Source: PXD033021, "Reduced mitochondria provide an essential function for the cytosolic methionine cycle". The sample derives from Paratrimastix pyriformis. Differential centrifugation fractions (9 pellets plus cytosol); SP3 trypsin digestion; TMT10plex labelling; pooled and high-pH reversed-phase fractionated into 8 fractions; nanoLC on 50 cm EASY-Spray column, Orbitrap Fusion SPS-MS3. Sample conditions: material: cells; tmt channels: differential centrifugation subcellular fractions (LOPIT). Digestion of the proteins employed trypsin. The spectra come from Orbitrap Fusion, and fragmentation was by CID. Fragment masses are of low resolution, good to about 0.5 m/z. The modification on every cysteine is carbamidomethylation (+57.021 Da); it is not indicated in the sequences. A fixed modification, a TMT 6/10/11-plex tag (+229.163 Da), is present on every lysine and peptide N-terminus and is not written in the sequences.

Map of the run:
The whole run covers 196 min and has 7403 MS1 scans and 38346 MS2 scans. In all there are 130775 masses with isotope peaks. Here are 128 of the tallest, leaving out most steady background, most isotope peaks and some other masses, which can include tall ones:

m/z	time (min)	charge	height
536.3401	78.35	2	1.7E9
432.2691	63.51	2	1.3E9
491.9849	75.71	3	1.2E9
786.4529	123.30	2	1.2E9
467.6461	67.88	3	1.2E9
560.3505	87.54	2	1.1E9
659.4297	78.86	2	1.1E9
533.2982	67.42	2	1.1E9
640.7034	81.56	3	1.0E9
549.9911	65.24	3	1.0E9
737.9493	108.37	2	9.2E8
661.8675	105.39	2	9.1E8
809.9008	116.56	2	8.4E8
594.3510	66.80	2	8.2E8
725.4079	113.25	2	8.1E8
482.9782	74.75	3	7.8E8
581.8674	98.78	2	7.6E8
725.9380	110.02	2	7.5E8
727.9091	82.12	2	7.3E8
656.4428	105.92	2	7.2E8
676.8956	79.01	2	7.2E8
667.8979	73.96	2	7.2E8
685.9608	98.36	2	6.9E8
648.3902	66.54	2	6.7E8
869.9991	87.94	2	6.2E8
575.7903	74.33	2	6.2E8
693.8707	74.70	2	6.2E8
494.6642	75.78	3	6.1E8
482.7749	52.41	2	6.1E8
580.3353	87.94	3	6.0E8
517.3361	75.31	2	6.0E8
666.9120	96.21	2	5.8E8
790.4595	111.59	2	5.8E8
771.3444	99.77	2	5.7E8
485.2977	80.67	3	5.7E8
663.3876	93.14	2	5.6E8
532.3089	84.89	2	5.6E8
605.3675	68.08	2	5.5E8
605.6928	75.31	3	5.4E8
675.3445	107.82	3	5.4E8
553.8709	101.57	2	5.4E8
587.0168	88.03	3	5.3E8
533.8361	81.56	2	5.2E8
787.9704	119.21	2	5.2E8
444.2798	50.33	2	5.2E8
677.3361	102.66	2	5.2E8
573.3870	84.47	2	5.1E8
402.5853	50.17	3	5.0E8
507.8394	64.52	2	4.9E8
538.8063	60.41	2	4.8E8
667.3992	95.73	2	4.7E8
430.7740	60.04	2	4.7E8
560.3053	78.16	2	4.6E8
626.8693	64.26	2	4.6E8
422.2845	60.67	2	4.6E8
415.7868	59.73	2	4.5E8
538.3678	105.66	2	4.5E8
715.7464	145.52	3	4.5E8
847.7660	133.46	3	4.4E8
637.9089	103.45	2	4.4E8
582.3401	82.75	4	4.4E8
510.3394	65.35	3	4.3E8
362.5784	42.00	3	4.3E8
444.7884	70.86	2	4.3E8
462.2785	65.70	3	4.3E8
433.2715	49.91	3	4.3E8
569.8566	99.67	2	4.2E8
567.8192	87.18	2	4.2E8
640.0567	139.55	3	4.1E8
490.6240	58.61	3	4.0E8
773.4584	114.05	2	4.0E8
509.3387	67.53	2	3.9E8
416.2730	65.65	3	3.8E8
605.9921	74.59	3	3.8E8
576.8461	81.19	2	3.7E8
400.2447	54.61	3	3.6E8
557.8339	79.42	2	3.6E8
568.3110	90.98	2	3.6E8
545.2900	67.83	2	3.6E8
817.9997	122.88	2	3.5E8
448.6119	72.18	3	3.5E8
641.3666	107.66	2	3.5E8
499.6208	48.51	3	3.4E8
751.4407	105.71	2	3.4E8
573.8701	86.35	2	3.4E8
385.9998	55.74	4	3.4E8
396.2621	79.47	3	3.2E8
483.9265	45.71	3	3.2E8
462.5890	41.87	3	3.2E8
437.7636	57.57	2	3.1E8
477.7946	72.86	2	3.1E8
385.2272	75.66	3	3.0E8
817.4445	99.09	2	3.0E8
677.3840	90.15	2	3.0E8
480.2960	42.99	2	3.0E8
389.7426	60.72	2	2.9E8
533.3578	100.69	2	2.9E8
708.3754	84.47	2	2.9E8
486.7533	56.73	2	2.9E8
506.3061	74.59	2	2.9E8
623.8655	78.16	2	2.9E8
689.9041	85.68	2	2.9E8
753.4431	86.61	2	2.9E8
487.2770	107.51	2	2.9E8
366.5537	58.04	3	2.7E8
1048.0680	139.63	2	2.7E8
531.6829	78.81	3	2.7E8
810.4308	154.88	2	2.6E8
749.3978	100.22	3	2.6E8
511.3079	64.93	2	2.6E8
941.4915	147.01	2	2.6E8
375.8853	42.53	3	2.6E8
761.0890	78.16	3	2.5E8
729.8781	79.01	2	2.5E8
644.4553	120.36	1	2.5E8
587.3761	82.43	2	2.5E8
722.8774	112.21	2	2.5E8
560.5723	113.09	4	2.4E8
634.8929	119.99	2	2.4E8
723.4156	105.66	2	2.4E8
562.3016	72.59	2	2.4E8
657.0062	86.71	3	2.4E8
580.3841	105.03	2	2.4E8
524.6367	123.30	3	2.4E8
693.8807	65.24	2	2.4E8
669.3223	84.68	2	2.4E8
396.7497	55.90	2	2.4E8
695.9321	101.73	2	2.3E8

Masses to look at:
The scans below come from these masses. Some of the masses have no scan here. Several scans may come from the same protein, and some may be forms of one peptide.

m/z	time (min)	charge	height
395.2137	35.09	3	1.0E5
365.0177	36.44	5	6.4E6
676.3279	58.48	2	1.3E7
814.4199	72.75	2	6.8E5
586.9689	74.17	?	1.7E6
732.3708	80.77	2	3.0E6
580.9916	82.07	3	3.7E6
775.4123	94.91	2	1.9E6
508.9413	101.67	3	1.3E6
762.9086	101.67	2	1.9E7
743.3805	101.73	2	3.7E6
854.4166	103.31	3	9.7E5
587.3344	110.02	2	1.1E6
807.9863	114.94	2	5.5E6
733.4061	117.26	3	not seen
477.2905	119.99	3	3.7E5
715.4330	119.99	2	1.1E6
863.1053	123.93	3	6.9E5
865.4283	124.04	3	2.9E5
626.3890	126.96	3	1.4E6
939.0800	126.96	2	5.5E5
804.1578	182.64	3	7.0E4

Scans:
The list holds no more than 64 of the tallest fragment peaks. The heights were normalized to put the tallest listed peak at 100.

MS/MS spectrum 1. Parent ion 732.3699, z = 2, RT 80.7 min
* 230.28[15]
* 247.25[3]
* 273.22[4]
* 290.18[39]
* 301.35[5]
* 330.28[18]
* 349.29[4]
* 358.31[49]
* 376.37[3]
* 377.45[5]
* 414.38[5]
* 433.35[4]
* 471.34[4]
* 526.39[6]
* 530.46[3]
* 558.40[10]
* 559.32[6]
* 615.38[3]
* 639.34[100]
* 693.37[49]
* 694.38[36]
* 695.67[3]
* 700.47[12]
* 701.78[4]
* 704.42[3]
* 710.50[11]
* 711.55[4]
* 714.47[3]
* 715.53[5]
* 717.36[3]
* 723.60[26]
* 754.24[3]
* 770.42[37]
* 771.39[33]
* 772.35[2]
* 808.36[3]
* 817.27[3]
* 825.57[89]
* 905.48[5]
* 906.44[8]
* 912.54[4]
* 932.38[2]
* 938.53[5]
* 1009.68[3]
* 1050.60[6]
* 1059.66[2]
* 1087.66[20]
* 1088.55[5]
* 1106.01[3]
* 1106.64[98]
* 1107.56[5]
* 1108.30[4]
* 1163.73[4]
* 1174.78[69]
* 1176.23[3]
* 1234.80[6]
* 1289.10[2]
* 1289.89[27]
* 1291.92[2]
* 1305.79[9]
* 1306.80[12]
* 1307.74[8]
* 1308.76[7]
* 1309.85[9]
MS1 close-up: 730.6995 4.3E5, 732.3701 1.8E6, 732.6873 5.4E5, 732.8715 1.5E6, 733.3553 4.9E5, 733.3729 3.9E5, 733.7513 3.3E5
Best hit: QPALADSFDDR
Conf.: 99%
Protein: Membrane-associated apoptosis protein (PAPYR_1946, A0ABQ8UUG7)
Peak identities: 273.22 y2-NH3+, 290.18 y2+, 330.28 a1+, 358.31 b1+, 526.39 b3+, 639.34 y5+, 710.50 b5+, 711.55 b5+ isotope, 723.60 precursor-H2O++, 808.36 y7-NH3+, 825.57 b6+ or y7+, 912.54 b7+, 938.53 y8+, 1009.68 y9+, 1059.66 b8+, 1106.64 y10+, 1107.56 y10+ isotope, 1174.78 b9+, 1289.89 b10+

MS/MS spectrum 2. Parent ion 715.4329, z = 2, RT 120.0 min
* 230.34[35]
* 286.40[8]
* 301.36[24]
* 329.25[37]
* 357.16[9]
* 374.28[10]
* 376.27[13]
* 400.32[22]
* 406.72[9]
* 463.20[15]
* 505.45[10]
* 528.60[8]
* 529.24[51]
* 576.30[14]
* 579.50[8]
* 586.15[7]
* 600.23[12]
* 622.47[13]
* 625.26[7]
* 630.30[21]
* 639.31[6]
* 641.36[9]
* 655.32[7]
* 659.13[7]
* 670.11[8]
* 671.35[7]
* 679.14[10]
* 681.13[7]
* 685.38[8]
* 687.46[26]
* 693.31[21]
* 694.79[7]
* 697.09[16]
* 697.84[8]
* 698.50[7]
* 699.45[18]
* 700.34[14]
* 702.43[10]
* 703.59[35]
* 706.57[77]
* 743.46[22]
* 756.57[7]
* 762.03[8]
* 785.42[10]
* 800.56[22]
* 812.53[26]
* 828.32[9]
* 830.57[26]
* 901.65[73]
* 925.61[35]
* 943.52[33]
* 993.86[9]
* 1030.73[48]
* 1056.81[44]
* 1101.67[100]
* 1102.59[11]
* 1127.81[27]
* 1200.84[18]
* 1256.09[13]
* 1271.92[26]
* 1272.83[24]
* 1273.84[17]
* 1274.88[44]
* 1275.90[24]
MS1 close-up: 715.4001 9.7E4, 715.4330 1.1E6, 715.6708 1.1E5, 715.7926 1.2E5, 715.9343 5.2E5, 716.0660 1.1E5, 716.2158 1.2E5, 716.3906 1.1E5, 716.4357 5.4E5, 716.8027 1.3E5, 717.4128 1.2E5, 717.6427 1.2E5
Best hit: VAETLSLLAQR
Conf.: 99%
Protein: 5'-AMP-activated protein kinase subunit gamma-2 (PAPYR_9635, A0ABQ8U7W1)
Peak identities: 301.36 a1+, 329.25 b1+, 357.16 y3-NH3+, 374.28 y3+, 400.32 b2+, 529.24 b3+, 600.23 y5+, 630.30 b4+, 687.46 y6+, 706.57 precursor-H2O++, 743.46 b5+, 800.56 y7+, 812.53 b6-H2O+, 830.57 b6+, 901.65 y8+, 925.61 b7-H2O+, 943.52 b7+, 1030.73 y9+, 1056.81 b8+, 1101.67 y10+, 1102.59 y10+ isotope, 1127.81 b9+

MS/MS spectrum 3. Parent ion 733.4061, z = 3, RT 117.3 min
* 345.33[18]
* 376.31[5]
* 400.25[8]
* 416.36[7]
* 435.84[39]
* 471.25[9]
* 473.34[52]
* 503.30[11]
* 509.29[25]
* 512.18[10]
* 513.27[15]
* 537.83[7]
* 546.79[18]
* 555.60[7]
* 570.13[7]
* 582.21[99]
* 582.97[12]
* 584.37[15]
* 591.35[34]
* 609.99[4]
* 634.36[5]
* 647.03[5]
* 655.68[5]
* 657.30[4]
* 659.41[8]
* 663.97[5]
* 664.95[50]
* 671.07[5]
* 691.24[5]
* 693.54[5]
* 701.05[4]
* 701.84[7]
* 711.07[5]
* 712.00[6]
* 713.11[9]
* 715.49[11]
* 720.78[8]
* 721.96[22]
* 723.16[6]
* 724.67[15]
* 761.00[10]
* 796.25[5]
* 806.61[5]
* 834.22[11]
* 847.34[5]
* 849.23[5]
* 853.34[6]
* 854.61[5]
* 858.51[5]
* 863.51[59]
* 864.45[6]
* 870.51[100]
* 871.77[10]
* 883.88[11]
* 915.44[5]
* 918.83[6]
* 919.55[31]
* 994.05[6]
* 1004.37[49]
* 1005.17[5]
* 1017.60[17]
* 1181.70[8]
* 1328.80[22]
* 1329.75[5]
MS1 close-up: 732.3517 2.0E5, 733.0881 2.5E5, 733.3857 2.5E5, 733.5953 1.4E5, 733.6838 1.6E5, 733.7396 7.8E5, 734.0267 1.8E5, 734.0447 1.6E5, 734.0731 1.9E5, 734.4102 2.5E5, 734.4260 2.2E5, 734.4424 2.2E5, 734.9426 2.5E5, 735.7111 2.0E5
Best hit: VAAPPAGTESAFPNWPK
Conf.: 99%
Protein: Membrane-associated apoptosis protein (PAPYR_1946, A0ABQ8UUG7)
Peak identities: 376.31 y1+, 400.25 b2+, 435.84 y5++, 471.25 b3+, 473.34 y2+, 503.30 b9-H2O++, 509.29 y6++, 512.18 b9++, 546.79 b10-H2O++, 582.21 b11-H2O++, 591.35 b11++, 659.41 y3+, 664.95 b12++, 854.61 b15-H2O++, 863.51 b15++, 870.51 y5+, 1017.60 y6+, 1181.70 b11+, 1328.80 b12+, 1329.75 b12+ isotope

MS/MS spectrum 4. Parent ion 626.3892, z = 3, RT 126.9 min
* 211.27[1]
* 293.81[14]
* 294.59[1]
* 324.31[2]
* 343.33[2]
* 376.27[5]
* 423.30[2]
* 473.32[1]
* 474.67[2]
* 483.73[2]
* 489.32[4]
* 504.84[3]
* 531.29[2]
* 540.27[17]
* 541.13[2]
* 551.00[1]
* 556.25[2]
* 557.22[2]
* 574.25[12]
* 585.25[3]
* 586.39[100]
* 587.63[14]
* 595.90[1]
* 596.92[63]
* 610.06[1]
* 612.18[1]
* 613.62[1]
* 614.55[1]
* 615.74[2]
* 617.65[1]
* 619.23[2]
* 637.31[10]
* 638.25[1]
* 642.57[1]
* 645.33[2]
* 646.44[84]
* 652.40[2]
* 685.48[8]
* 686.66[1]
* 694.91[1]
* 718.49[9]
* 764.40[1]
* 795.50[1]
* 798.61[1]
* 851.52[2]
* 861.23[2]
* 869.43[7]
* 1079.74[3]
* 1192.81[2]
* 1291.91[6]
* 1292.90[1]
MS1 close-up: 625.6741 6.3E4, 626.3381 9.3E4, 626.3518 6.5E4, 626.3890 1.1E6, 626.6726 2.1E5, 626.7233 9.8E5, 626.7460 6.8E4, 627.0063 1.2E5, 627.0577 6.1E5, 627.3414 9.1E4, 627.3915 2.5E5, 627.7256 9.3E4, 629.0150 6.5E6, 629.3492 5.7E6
Best hit: DGATPPTPLLVPIK
Conf.: 99%
Protein: Ribonuclease H2 subunit B (PAPYR_6949, A0ABQ8UE74)
Peak identities: 293.81 y3++, 343.33 y4++, 376.27 y1+, 483.73 b8++, 489.32 y2+, 504.84 y7++, 531.29 b9-H2O++, 540.27 b9++, 557.22 b4-NH3+, 574.25 b4+, 586.39 y3+, 596.92 b10++, 637.31 b11-H2O++, 646.44 b11++, 685.48 y4+, 686.66 y4+ isotope, 851.52 b7-H2O+, 869.43 b7+, 1079.74 b9+, 1291.91 b11+, 1292.90 b11+ isotope

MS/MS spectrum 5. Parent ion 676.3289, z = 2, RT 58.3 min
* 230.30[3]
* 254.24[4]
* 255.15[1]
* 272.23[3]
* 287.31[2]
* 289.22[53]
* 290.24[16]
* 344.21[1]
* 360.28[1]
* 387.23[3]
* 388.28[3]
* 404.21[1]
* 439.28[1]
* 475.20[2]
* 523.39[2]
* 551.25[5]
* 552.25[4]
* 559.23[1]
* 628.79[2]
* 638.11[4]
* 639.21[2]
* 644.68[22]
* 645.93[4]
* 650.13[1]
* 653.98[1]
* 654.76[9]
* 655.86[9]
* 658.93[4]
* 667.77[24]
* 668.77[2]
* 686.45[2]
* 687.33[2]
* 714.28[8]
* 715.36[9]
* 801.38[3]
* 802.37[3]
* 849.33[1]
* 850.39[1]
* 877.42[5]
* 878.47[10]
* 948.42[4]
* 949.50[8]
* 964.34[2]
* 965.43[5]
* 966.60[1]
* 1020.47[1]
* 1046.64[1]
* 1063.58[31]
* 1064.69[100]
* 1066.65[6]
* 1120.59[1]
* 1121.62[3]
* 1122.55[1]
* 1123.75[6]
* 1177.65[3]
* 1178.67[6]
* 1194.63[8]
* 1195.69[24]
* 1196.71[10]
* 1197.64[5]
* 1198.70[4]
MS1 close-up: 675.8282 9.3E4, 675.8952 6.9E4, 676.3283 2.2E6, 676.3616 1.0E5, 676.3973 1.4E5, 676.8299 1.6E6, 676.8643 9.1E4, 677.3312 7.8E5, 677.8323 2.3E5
Best hit: GTYYYADGGR
Conf.: 99%
Protein: Phosphatidylinositol-4-phosphate 5-kinase (PAPYR_9954, A0ABQ8U762)
Peak identities: 272.23 y3-NH3+, 287.31 b1+, 289.22 y3+, 387.23 y4-NH3+, 388.28 b2+, 404.21 y4+, 475.20 y5+, 551.25 b3+, 714.28 b4+, 801.38 y7+, 877.42 b5+, 948.42 b6+, 1063.58 b7+, 1177.65 b9+

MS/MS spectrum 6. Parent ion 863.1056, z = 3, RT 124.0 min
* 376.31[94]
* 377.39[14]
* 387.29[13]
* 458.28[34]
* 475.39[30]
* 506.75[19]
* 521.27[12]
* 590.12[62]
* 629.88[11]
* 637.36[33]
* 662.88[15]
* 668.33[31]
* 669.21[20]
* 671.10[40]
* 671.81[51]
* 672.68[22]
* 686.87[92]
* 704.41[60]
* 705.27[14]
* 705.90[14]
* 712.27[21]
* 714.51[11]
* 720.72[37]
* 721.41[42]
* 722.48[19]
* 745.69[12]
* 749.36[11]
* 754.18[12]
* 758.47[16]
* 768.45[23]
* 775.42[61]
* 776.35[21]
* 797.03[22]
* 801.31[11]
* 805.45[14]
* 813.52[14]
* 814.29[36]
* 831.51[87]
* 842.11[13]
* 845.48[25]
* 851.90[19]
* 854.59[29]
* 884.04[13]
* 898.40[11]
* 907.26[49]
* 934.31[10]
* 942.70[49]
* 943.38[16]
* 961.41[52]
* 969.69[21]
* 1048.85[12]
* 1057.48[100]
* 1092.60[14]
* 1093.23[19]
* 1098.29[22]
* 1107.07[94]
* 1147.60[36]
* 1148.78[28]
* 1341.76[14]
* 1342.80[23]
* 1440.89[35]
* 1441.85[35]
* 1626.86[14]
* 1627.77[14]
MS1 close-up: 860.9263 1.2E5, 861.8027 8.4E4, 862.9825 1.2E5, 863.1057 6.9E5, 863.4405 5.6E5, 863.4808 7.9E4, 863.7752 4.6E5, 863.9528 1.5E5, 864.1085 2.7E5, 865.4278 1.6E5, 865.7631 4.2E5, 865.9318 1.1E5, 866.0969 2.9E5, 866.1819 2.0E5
Best hit: YQFPNGNQYVGEWANDVK
Conf.: 99%
Protein: Phosphatidylinositol-4-phosphate 5-kinase (PAPYR_9954, A0ABQ8U762)
Peak identities: 376.31 y1+, 377.39 y1+ isotope, 458.28 y2-NH3+, 475.39 y2+, 521.27 b2+, 668.33 b3+, 671.81 b9++, 704.41 y4+, 720.72 b10++, 749.36 b11++, 758.47 y5-NH3+, 775.42 y5+, 776.35 y5+ isotope, 814.29 b12++, 907.26 b13++, 942.70 b14++, 961.41 y6+, 1057.48 b16++, 1098.29 y17++, 1147.60 y8+, 1148.78 y8+ isotope, 1341.76 b9+, 1626.86 b12+, 1627.77 b12+ isotope

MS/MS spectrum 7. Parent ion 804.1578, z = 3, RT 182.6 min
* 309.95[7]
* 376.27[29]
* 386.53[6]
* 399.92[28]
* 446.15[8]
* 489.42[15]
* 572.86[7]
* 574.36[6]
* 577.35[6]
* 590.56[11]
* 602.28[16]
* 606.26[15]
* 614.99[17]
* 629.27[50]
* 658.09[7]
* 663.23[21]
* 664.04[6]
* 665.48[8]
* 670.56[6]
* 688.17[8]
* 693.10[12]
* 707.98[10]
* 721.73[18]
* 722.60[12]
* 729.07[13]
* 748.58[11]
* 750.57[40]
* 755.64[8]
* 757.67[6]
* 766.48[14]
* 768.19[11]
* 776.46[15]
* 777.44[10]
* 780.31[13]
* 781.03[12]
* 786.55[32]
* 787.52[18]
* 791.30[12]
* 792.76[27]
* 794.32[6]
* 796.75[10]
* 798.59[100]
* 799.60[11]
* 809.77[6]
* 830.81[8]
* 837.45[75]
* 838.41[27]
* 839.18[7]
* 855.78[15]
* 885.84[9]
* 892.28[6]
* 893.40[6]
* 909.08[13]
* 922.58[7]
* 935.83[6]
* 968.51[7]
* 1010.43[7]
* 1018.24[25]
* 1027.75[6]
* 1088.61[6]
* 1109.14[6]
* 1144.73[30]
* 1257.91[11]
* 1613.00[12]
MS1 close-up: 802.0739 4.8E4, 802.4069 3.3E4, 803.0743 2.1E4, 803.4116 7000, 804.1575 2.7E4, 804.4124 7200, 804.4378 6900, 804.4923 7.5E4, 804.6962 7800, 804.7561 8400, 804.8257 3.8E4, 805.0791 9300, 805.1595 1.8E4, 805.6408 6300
Best hit: FESMIPPIIGAGGIPVLLK
Conf.: 90%
Protein: Ribonuclease H2 subunit B (PAPYR_6949, A0ABQ8UE74)
Peak identities: 376.27 y1+, 399.92 y5++, 489.42 y2+, 572.86 b8++, 577.35 y10++, 629.27 b9++, 658.09 b10++, 721.73 b12++, 750.57 b13++, 798.59 y5+, 799.60 y5+ isotope, 837.45 b5+, 838.41 b5+ isotope, 855.78 b15++, 1018.24 b18++, 1144.73 b8+, 1613.00 b14+

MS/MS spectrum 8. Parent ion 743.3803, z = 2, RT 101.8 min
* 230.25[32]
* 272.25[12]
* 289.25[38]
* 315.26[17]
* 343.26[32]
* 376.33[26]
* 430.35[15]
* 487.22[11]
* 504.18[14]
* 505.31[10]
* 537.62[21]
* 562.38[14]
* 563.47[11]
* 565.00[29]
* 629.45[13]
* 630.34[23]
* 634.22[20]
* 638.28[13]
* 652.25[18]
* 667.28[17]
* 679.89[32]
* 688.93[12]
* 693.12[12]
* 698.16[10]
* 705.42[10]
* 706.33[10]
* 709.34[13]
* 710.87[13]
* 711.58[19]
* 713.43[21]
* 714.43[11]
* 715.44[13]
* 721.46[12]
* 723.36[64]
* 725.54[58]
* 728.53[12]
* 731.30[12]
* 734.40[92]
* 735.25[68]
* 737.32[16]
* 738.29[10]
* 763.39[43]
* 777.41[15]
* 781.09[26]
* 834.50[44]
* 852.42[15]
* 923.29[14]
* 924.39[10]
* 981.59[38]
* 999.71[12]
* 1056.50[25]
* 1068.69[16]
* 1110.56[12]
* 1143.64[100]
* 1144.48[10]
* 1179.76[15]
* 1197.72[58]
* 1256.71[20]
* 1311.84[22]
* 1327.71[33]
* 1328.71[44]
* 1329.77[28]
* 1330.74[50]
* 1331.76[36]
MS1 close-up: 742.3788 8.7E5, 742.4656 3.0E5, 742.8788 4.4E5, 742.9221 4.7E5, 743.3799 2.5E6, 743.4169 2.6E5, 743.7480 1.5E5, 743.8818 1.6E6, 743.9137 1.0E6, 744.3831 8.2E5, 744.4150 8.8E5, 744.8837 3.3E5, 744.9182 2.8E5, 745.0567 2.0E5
Best hit: ISGFEAFSENR
Conf.: 99%
Protein: Membrane-associated apoptosis protein (PAPYR_1946, A0ABQ8UUG7)
Peak identities: 272.25 y2-NH3+, 289.25 y2+, 315.26 a1+, 343.26 b1+, 430.35 b2+, 487.22 b3+ or y4-H2O+, 505.31 y4+, 652.25 y5+, 705.42 y6-H2O+, 706.33 y6-NH3+, 723.36 y6+, 734.40 precursor-H2O++, 763.39 b5+, 834.50 b6+, 852.42 y7+, 981.59 b7+, 1056.50 y9+, 1068.69 b8+, 1143.64 y10+, 1144.48 y10+ isotope, 1197.72 b9+, 1311.84 b10+

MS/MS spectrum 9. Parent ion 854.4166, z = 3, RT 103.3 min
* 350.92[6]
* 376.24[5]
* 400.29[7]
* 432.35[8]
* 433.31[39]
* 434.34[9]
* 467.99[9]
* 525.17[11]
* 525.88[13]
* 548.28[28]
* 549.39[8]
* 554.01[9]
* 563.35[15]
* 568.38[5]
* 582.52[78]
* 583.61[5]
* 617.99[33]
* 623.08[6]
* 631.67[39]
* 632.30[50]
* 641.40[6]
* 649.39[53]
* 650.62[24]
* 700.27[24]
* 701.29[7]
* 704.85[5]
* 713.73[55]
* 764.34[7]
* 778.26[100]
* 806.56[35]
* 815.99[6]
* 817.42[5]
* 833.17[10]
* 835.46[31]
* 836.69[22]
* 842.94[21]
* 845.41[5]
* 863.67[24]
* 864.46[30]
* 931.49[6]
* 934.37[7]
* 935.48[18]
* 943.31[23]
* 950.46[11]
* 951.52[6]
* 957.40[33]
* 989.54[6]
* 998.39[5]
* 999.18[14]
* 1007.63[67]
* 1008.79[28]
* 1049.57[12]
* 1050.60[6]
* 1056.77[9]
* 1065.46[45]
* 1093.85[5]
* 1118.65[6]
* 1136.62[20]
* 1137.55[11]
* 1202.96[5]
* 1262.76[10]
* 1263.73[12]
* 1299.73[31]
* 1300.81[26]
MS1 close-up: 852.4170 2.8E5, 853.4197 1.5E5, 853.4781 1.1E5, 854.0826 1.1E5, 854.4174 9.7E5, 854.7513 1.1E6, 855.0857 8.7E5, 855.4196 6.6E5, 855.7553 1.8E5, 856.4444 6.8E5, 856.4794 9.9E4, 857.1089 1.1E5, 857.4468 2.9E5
Best hit: GLYHYADGGVYEGDWTDGK
Conf.: 99%
Protein: Phosphatidylinositol-4-phosphate 5-kinase (PAPYR_9954, A0ABQ8U762)
Peak identities: 350.92 b4++, 376.24 y1+, 400.29 b2+, 432.35 b5++, 433.31 y2+, 434.34 y2+ isotope, 467.99 b6++, 525.17 b7++, 548.28 y3+, 549.39 y3+ isotope, 554.01 b8++, 563.35 b3+, 582.52 b9++, 623.08 b10-H2O++, 632.30 b10++, 641.40 y9-H2O++, 649.39 y4+, 700.27 b4+ or y10++, 713.73 b11++, 778.26 b12++, 806.56 b13++, 817.42 y5-H2O+, 835.46 y5+, 845.41 b5-H2O+, 863.67 b5+ or b14++, 931.49 y15++, 934.37 b6+, 950.46 y6+, 951.52 y6+ isotope, 957.40 b15++, 989.54 y7-H2O+, 1007.63 y7+ or b16++, 1049.57 b7+, 1050.60 b7+ isotope, 1065.46 b17++, 1093.85 b18++, 1118.65 y8-H2O+, 1136.62 y8+, 1137.55 y8+ isotope, 1262.76 b10+, 1299.73 y9+, 1300.81 y9+ isotope

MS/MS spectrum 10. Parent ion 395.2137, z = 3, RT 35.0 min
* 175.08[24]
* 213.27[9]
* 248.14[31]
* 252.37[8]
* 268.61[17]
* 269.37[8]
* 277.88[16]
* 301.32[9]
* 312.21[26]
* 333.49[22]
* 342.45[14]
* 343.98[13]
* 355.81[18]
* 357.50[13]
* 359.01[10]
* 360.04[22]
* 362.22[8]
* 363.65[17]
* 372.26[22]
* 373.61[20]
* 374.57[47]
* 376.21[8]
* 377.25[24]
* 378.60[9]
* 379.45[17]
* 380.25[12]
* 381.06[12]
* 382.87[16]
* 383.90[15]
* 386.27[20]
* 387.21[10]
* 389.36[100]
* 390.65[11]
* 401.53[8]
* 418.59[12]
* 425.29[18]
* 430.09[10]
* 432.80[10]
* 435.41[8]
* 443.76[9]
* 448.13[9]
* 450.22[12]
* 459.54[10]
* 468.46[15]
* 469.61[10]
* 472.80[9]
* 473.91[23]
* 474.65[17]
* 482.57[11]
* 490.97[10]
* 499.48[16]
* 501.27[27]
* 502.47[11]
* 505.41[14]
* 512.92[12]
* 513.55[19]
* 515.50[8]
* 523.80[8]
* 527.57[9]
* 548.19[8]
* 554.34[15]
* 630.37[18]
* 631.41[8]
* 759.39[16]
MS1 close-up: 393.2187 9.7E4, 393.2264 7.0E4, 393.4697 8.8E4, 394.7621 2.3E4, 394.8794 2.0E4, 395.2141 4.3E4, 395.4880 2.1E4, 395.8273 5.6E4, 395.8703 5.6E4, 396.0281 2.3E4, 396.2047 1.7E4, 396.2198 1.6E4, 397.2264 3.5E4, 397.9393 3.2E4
Best hit: AAEEEIHR
Conf.: 99%
Protein: Membrane-associated apoptosis protein (PAPYR_1946, A0ABQ8UUG7)
Peak identities: 175.08 y1+, 277.88 y4++, 301.32 b1+, 312.21 y2+, 342.45 y5++, 372.26 b2+, 389.36 precursor-H2O+++, 425.29 y3+, 501.27 b3+, 502.47 b3+ isotope, 505.41 b7++, 554.34 y4+, 630.37 b4+, 631.41 b4+ isotope, 759.39 b5+

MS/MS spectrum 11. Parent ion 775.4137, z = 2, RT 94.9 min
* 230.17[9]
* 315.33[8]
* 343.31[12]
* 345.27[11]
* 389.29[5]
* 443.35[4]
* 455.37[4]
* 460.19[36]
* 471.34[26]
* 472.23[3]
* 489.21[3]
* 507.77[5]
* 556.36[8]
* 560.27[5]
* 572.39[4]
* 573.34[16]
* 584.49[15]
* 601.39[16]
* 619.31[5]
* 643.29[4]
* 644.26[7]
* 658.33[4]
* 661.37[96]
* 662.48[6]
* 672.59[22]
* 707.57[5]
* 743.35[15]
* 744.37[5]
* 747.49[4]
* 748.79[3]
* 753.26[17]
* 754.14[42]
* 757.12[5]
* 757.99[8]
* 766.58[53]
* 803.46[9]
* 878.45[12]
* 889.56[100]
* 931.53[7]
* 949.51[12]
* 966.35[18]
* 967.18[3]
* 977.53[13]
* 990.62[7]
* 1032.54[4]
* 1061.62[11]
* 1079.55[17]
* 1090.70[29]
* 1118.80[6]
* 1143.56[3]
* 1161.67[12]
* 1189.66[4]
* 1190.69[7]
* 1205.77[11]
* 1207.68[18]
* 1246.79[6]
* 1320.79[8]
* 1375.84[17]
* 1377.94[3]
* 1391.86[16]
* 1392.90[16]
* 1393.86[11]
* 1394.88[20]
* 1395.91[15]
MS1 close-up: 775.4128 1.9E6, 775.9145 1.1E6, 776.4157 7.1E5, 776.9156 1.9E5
Best hit: DDIVMQTELTR
Conf.: 90%
Protein: Ribonuclease H2 subunit B (PAPYR_6949, A0ABQ8UE74)
Peak identities: 345.27 b1+, 389.29 y3+, 460.19 b2+, 556.36 b3-NH3+, 573.34 b3+, 601.39 y5-H2O+, 619.31 y5+, 672.59 b4+, 747.49 y6+, 766.58 precursor-H2O++, 803.46 b5+, 878.45 y7+, 931.53 b6+, 977.53 y8+, 1032.54 b7+, 1090.70 y9+, 1143.56 b8-H2O+, 1161.67 b8+, 1205.77 y10+, 1246.79 a9+, 1375.84 b10+

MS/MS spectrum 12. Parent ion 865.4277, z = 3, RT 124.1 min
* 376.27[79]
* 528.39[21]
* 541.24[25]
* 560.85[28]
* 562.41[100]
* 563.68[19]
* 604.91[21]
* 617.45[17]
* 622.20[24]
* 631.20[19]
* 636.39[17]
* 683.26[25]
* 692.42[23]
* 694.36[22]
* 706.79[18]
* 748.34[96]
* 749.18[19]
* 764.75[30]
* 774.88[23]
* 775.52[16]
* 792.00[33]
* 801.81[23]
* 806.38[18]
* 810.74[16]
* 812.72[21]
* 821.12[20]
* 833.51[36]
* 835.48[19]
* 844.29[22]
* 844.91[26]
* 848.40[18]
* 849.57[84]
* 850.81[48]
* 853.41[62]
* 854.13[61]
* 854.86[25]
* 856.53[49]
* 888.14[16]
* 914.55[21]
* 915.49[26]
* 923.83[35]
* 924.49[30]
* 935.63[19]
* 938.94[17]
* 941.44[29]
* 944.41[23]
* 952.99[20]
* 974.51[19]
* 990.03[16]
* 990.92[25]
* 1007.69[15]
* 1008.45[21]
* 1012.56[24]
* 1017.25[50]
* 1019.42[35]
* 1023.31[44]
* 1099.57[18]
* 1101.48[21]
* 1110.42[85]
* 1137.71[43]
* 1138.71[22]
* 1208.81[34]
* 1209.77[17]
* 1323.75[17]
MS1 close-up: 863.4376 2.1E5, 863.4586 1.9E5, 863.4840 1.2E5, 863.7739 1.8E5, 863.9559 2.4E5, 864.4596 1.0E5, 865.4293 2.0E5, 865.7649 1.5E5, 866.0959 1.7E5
Best hit: IN(+0.98)GTGTLSYADGDSYTGEWK
Conf.: 90%
Protein: Phosphatidylinositol-4-phosphate 5-kinase (PAPYR_9954, A0ABQ8U762)
Peak identities: 376.27 y1+, 562.41 y2+, 604.91 b10++, 636.39 y9++, 748.34 y4+ or b13++, 792.00 b14++, 849.57 y5+, 854.86 y13++, 923.83 b16++, 974.51 b8+, 990.03 y16++, 1012.56 y6+, 1017.25 b18++, 1099.57 y7+, 1110.42 b19++, 1137.71 b9+, 1138.71 b9+ isotope, 1208.81 b10+, 1209.77 b10+ isotope, 1323.75 b11+

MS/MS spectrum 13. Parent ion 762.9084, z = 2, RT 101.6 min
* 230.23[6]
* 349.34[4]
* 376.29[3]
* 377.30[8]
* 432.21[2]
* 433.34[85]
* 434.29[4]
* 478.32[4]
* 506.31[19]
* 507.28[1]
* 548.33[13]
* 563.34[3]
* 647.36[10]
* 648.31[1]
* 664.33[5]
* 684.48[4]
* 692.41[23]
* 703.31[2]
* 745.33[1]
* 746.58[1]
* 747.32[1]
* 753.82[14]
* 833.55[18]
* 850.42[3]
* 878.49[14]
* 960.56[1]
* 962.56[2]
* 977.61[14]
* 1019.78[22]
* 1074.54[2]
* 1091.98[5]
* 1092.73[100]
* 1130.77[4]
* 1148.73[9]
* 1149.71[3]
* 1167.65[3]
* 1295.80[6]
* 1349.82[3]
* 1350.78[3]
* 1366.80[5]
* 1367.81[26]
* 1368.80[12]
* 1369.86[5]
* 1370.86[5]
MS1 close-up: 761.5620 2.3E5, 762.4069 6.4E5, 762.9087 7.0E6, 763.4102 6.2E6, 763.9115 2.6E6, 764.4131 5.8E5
Best hit: FEGEWVDGK
Conf.: 99%
Protein: Phosphatidylinositol-4-phosphate 5-kinase (PAPYR_9954, A0ABQ8U762)
Peak identities: 349.34 a1+, 376.29 y1+, 377.30 b1+, 433.34 y2+, 434.29 y2+ isotope, 478.32 a2+, 506.31 b2+, 507.28 b2+ isotope, 548.33 y3+, 563.34 b3+, 647.36 y4+, 648.31 y4+ isotope, 664.33 a4+, 692.41 b4+, 753.82 precursor-H2O++, 833.55 y5+, 850.42 a5+, 878.49 b5+, 962.56 y6+, 977.61 b6+, 1019.78 y7+, 1074.54 b7-H2O+, 1092.73 b7+, 1130.77 y8-H2O+, 1148.73 y8+

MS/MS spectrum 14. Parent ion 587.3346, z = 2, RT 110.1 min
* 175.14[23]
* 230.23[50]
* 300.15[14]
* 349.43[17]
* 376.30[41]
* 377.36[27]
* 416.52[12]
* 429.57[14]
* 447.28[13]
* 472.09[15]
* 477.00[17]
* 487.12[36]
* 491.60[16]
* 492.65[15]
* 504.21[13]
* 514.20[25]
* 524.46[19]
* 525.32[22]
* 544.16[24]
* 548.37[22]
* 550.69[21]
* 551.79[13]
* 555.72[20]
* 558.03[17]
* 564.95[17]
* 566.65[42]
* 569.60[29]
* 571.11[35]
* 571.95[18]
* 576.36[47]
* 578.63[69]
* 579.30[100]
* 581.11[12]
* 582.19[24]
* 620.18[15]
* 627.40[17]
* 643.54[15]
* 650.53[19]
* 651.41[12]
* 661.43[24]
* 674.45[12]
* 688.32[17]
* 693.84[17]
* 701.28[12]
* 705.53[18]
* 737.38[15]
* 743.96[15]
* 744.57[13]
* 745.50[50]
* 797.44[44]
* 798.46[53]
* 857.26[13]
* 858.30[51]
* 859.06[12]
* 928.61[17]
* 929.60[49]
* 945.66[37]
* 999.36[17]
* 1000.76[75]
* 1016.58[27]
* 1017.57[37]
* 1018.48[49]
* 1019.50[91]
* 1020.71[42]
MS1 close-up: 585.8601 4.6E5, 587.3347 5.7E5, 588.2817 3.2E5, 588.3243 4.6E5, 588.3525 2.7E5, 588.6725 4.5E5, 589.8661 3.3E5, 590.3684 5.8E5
Best hit: FFYGLAAR
Conf.: 90%
Protein: Ribonuclease H2 subunit B (PAPYR_6949, A0ABQ8UE74)
Peak identities: 175.14 y1+, 300.15 y3-NH3+, 349.43 a1+, 487.12 y5+, 524.46 b2+, 578.63 precursor-H2O++, 650.53 y6+, 744.57 b4+, 797.44 y7+, 928.61 b6+, 999.36 b7+

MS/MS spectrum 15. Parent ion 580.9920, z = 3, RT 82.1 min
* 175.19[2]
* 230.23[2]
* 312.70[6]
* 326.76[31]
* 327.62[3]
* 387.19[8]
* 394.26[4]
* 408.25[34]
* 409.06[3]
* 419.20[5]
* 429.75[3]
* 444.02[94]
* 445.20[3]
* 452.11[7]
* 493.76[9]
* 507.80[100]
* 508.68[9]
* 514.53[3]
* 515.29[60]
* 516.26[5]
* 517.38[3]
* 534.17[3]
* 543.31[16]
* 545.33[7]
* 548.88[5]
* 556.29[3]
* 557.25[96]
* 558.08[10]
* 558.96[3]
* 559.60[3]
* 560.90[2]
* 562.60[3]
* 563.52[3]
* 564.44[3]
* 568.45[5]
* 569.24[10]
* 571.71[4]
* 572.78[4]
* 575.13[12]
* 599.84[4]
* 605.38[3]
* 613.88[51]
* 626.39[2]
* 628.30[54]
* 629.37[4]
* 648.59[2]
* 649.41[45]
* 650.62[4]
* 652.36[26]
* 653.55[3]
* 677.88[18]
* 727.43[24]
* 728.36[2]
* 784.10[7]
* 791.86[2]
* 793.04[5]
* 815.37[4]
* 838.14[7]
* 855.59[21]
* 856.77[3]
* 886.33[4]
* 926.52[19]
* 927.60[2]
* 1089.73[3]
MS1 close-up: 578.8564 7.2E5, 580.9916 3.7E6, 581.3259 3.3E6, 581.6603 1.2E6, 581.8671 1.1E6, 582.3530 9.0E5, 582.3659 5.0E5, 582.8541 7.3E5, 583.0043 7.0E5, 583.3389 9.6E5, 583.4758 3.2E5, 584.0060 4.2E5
Best hit: LTAHYAQVLAGPDR
Conf.: 99%
Protein: Membrane-associated apoptosis protein (PAPYR_1946, A0ABQ8UUG7)
Peak identities: 175.19 y1+, 326.76 b4++, 387.19 y3+, 408.25 b5++, 444.02 b6++ or y4+, 507.80 b7++, 515.29 y5+ or b3+, 545.33 y10++, 557.25 b8++, 575.13 precursor-H2O+++, 613.88 y11++ or b9++, 628.30 y6+, 629.37 y6+ isotope, 649.41 y12++ or b10++, 652.36 b4+, 653.55 b4+ isotope, 677.88 b11++, 727.43 y7+, 728.36 y7+ isotope, 784.10 b13++, 815.37 b5+, 855.59 y8+, 856.77 y8+ isotope, 926.52 y9+, 927.60 y9+ isotope

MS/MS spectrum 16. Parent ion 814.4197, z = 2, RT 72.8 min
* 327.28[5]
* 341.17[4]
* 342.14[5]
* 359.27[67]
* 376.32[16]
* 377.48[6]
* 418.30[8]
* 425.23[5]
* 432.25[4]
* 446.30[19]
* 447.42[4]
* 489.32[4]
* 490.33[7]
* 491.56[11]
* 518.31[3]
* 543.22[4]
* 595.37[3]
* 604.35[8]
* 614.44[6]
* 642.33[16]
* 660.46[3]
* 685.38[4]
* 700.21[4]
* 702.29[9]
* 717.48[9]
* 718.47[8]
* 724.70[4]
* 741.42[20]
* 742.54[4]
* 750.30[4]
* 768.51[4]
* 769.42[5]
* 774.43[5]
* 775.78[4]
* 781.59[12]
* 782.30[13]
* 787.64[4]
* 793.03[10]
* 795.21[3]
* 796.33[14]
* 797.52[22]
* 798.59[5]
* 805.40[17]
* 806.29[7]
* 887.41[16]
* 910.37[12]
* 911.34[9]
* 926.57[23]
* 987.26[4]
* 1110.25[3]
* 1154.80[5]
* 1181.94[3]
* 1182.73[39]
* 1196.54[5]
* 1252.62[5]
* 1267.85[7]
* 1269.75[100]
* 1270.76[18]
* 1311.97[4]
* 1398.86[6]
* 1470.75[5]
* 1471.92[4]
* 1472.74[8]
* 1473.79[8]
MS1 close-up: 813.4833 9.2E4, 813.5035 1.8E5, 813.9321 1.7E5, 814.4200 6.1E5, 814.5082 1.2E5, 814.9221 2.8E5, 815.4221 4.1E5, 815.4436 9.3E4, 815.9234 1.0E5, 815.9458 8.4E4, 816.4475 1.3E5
Best hit: SEPVVGQPMDPSR
Conf.: 99%
Protein: ADP-ribosylhydrolase ARH3 (PAPYR_9262, A0ABQ8UEB0)
Peak identities: 341.17 y3-H2O+, 342.14 y3-NH3+, 359.27 y3+, 418.30 a2+, 446.30 b2+, 447.42 b2+ isotope, 614.44 a4+, 642.33 b4+, 685.38 y6-NH3+, 702.29 y6+, 741.42 b5+, 742.54 b5+ isotope, 805.40 precursor-H2O++, 887.41 y8+, 926.57 b7+, 1154.80 b9+, 1182.73 y11+, 1252.62 b10-NH3+, 1269.75 b10+, 1270.76 b10+ isotope

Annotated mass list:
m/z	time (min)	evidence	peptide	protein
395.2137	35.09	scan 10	AAEEEIHR	Membrane-associated apoptosis protein (A0ABQ8UUG7)
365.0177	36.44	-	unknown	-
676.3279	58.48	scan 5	GTYYYADGGR	Phosphatidylinositol-4-phosphate 5-kinase (A0ABQ8U762)
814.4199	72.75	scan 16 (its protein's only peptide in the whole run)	SEPVVGQPMDPSR	ADP-ribosylhydrolase ARH3 (A0ABQ8UEB0) (rests on one peptide)
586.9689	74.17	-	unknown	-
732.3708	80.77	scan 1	QPALADSFDDR	Membrane-associated apoptosis protein (A0ABQ8UUG7)
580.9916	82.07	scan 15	LTAHYAQVLAGPDR	Membrane-associated apoptosis protein (A0ABQ8UUG7)
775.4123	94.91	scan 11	DDIVMQTELTR	Ribonuclease H2 subunit B (A0ABQ8UE74)
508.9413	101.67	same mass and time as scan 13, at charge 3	FEGEWVDGK	Phosphatidylinositol-4-phosphate 5-kinase (A0ABQ8U762)
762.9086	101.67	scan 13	FEGEWVDGK	Phosphatidylinositol-4-phosphate 5-kinase (A0ABQ8U762)
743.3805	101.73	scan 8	ISGFEAFSENR	Membrane-associated apoptosis protein (A0ABQ8UUG7)
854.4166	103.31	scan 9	GLYHYADGGVYEGDWTDGK	Phosphatidylinositol-4-phosphate 5-kinase (A0ABQ8U762)
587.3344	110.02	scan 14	FFYGLAAR	Ribonuclease H2 subunit B (A0ABQ8UE74)
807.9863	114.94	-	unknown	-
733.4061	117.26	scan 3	VAAPPAGTESAFPNWPK	Membrane-associated apoptosis protein (A0ABQ8UUG7)
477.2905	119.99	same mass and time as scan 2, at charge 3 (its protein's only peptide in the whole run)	VAETLSLLAQR	5'-AMP-activated protein kinase subunit gamma-2 (A0ABQ8U7W1) (rests on one peptide)
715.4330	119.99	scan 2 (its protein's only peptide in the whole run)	VAETLSLLAQR	5'-AMP-activated protein kinase subunit gamma-2 (A0ABQ8U7W1) (rests on one peptide)
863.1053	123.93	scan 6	YQFPNGNQYVGEWANDVK	Phosphatidylinositol-4-phosphate 5-kinase (A0ABQ8U762)
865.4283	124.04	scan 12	IN(+0.98)GTGTLSYADGDSYTGEWK	Phosphatidylinositol-4-phosphate 5-kinase (A0ABQ8U762)
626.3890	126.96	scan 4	DGATPPTPLLVPIK	Ribonuclease H2 subunit B (A0ABQ8UE74)
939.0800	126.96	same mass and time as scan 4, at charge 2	DGATPPTPLLVPIK	Ribonuclease H2 subunit B (A0ABQ8UE74)
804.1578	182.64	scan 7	FESMIPPIIGAGGIPVLLK	Ribonuclease H2 subunit B (A0ABQ8UE74)

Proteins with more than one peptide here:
- Scans 1, 3, 8, 10 and 15: 5 peptides of Membrane-associated apoptosis protein (PAPYR_1946, A0ABQ8UUG7). These scans cover residues 27-37, 175-185, 457-470, 755-762 and 778-794 of its 1672 residues.
- Scans 4, 7, 11 and 14: 4 peptides of Ribonuclease H2 subunit B (PAPYR_6949, A0ABQ8UE74). These scans cover residues 35-53 and 898-930 of its 1064 residues.
- Scans 5, 6, 9, 12 and 13: 5 peptides of Phosphatidylinositol-4-phosphate 5-kinase (PAPYR_9954, A0ABQ8U762). These scans cover residues 39-48, 72-100, 159-177 and 184-201 of its 953 residues.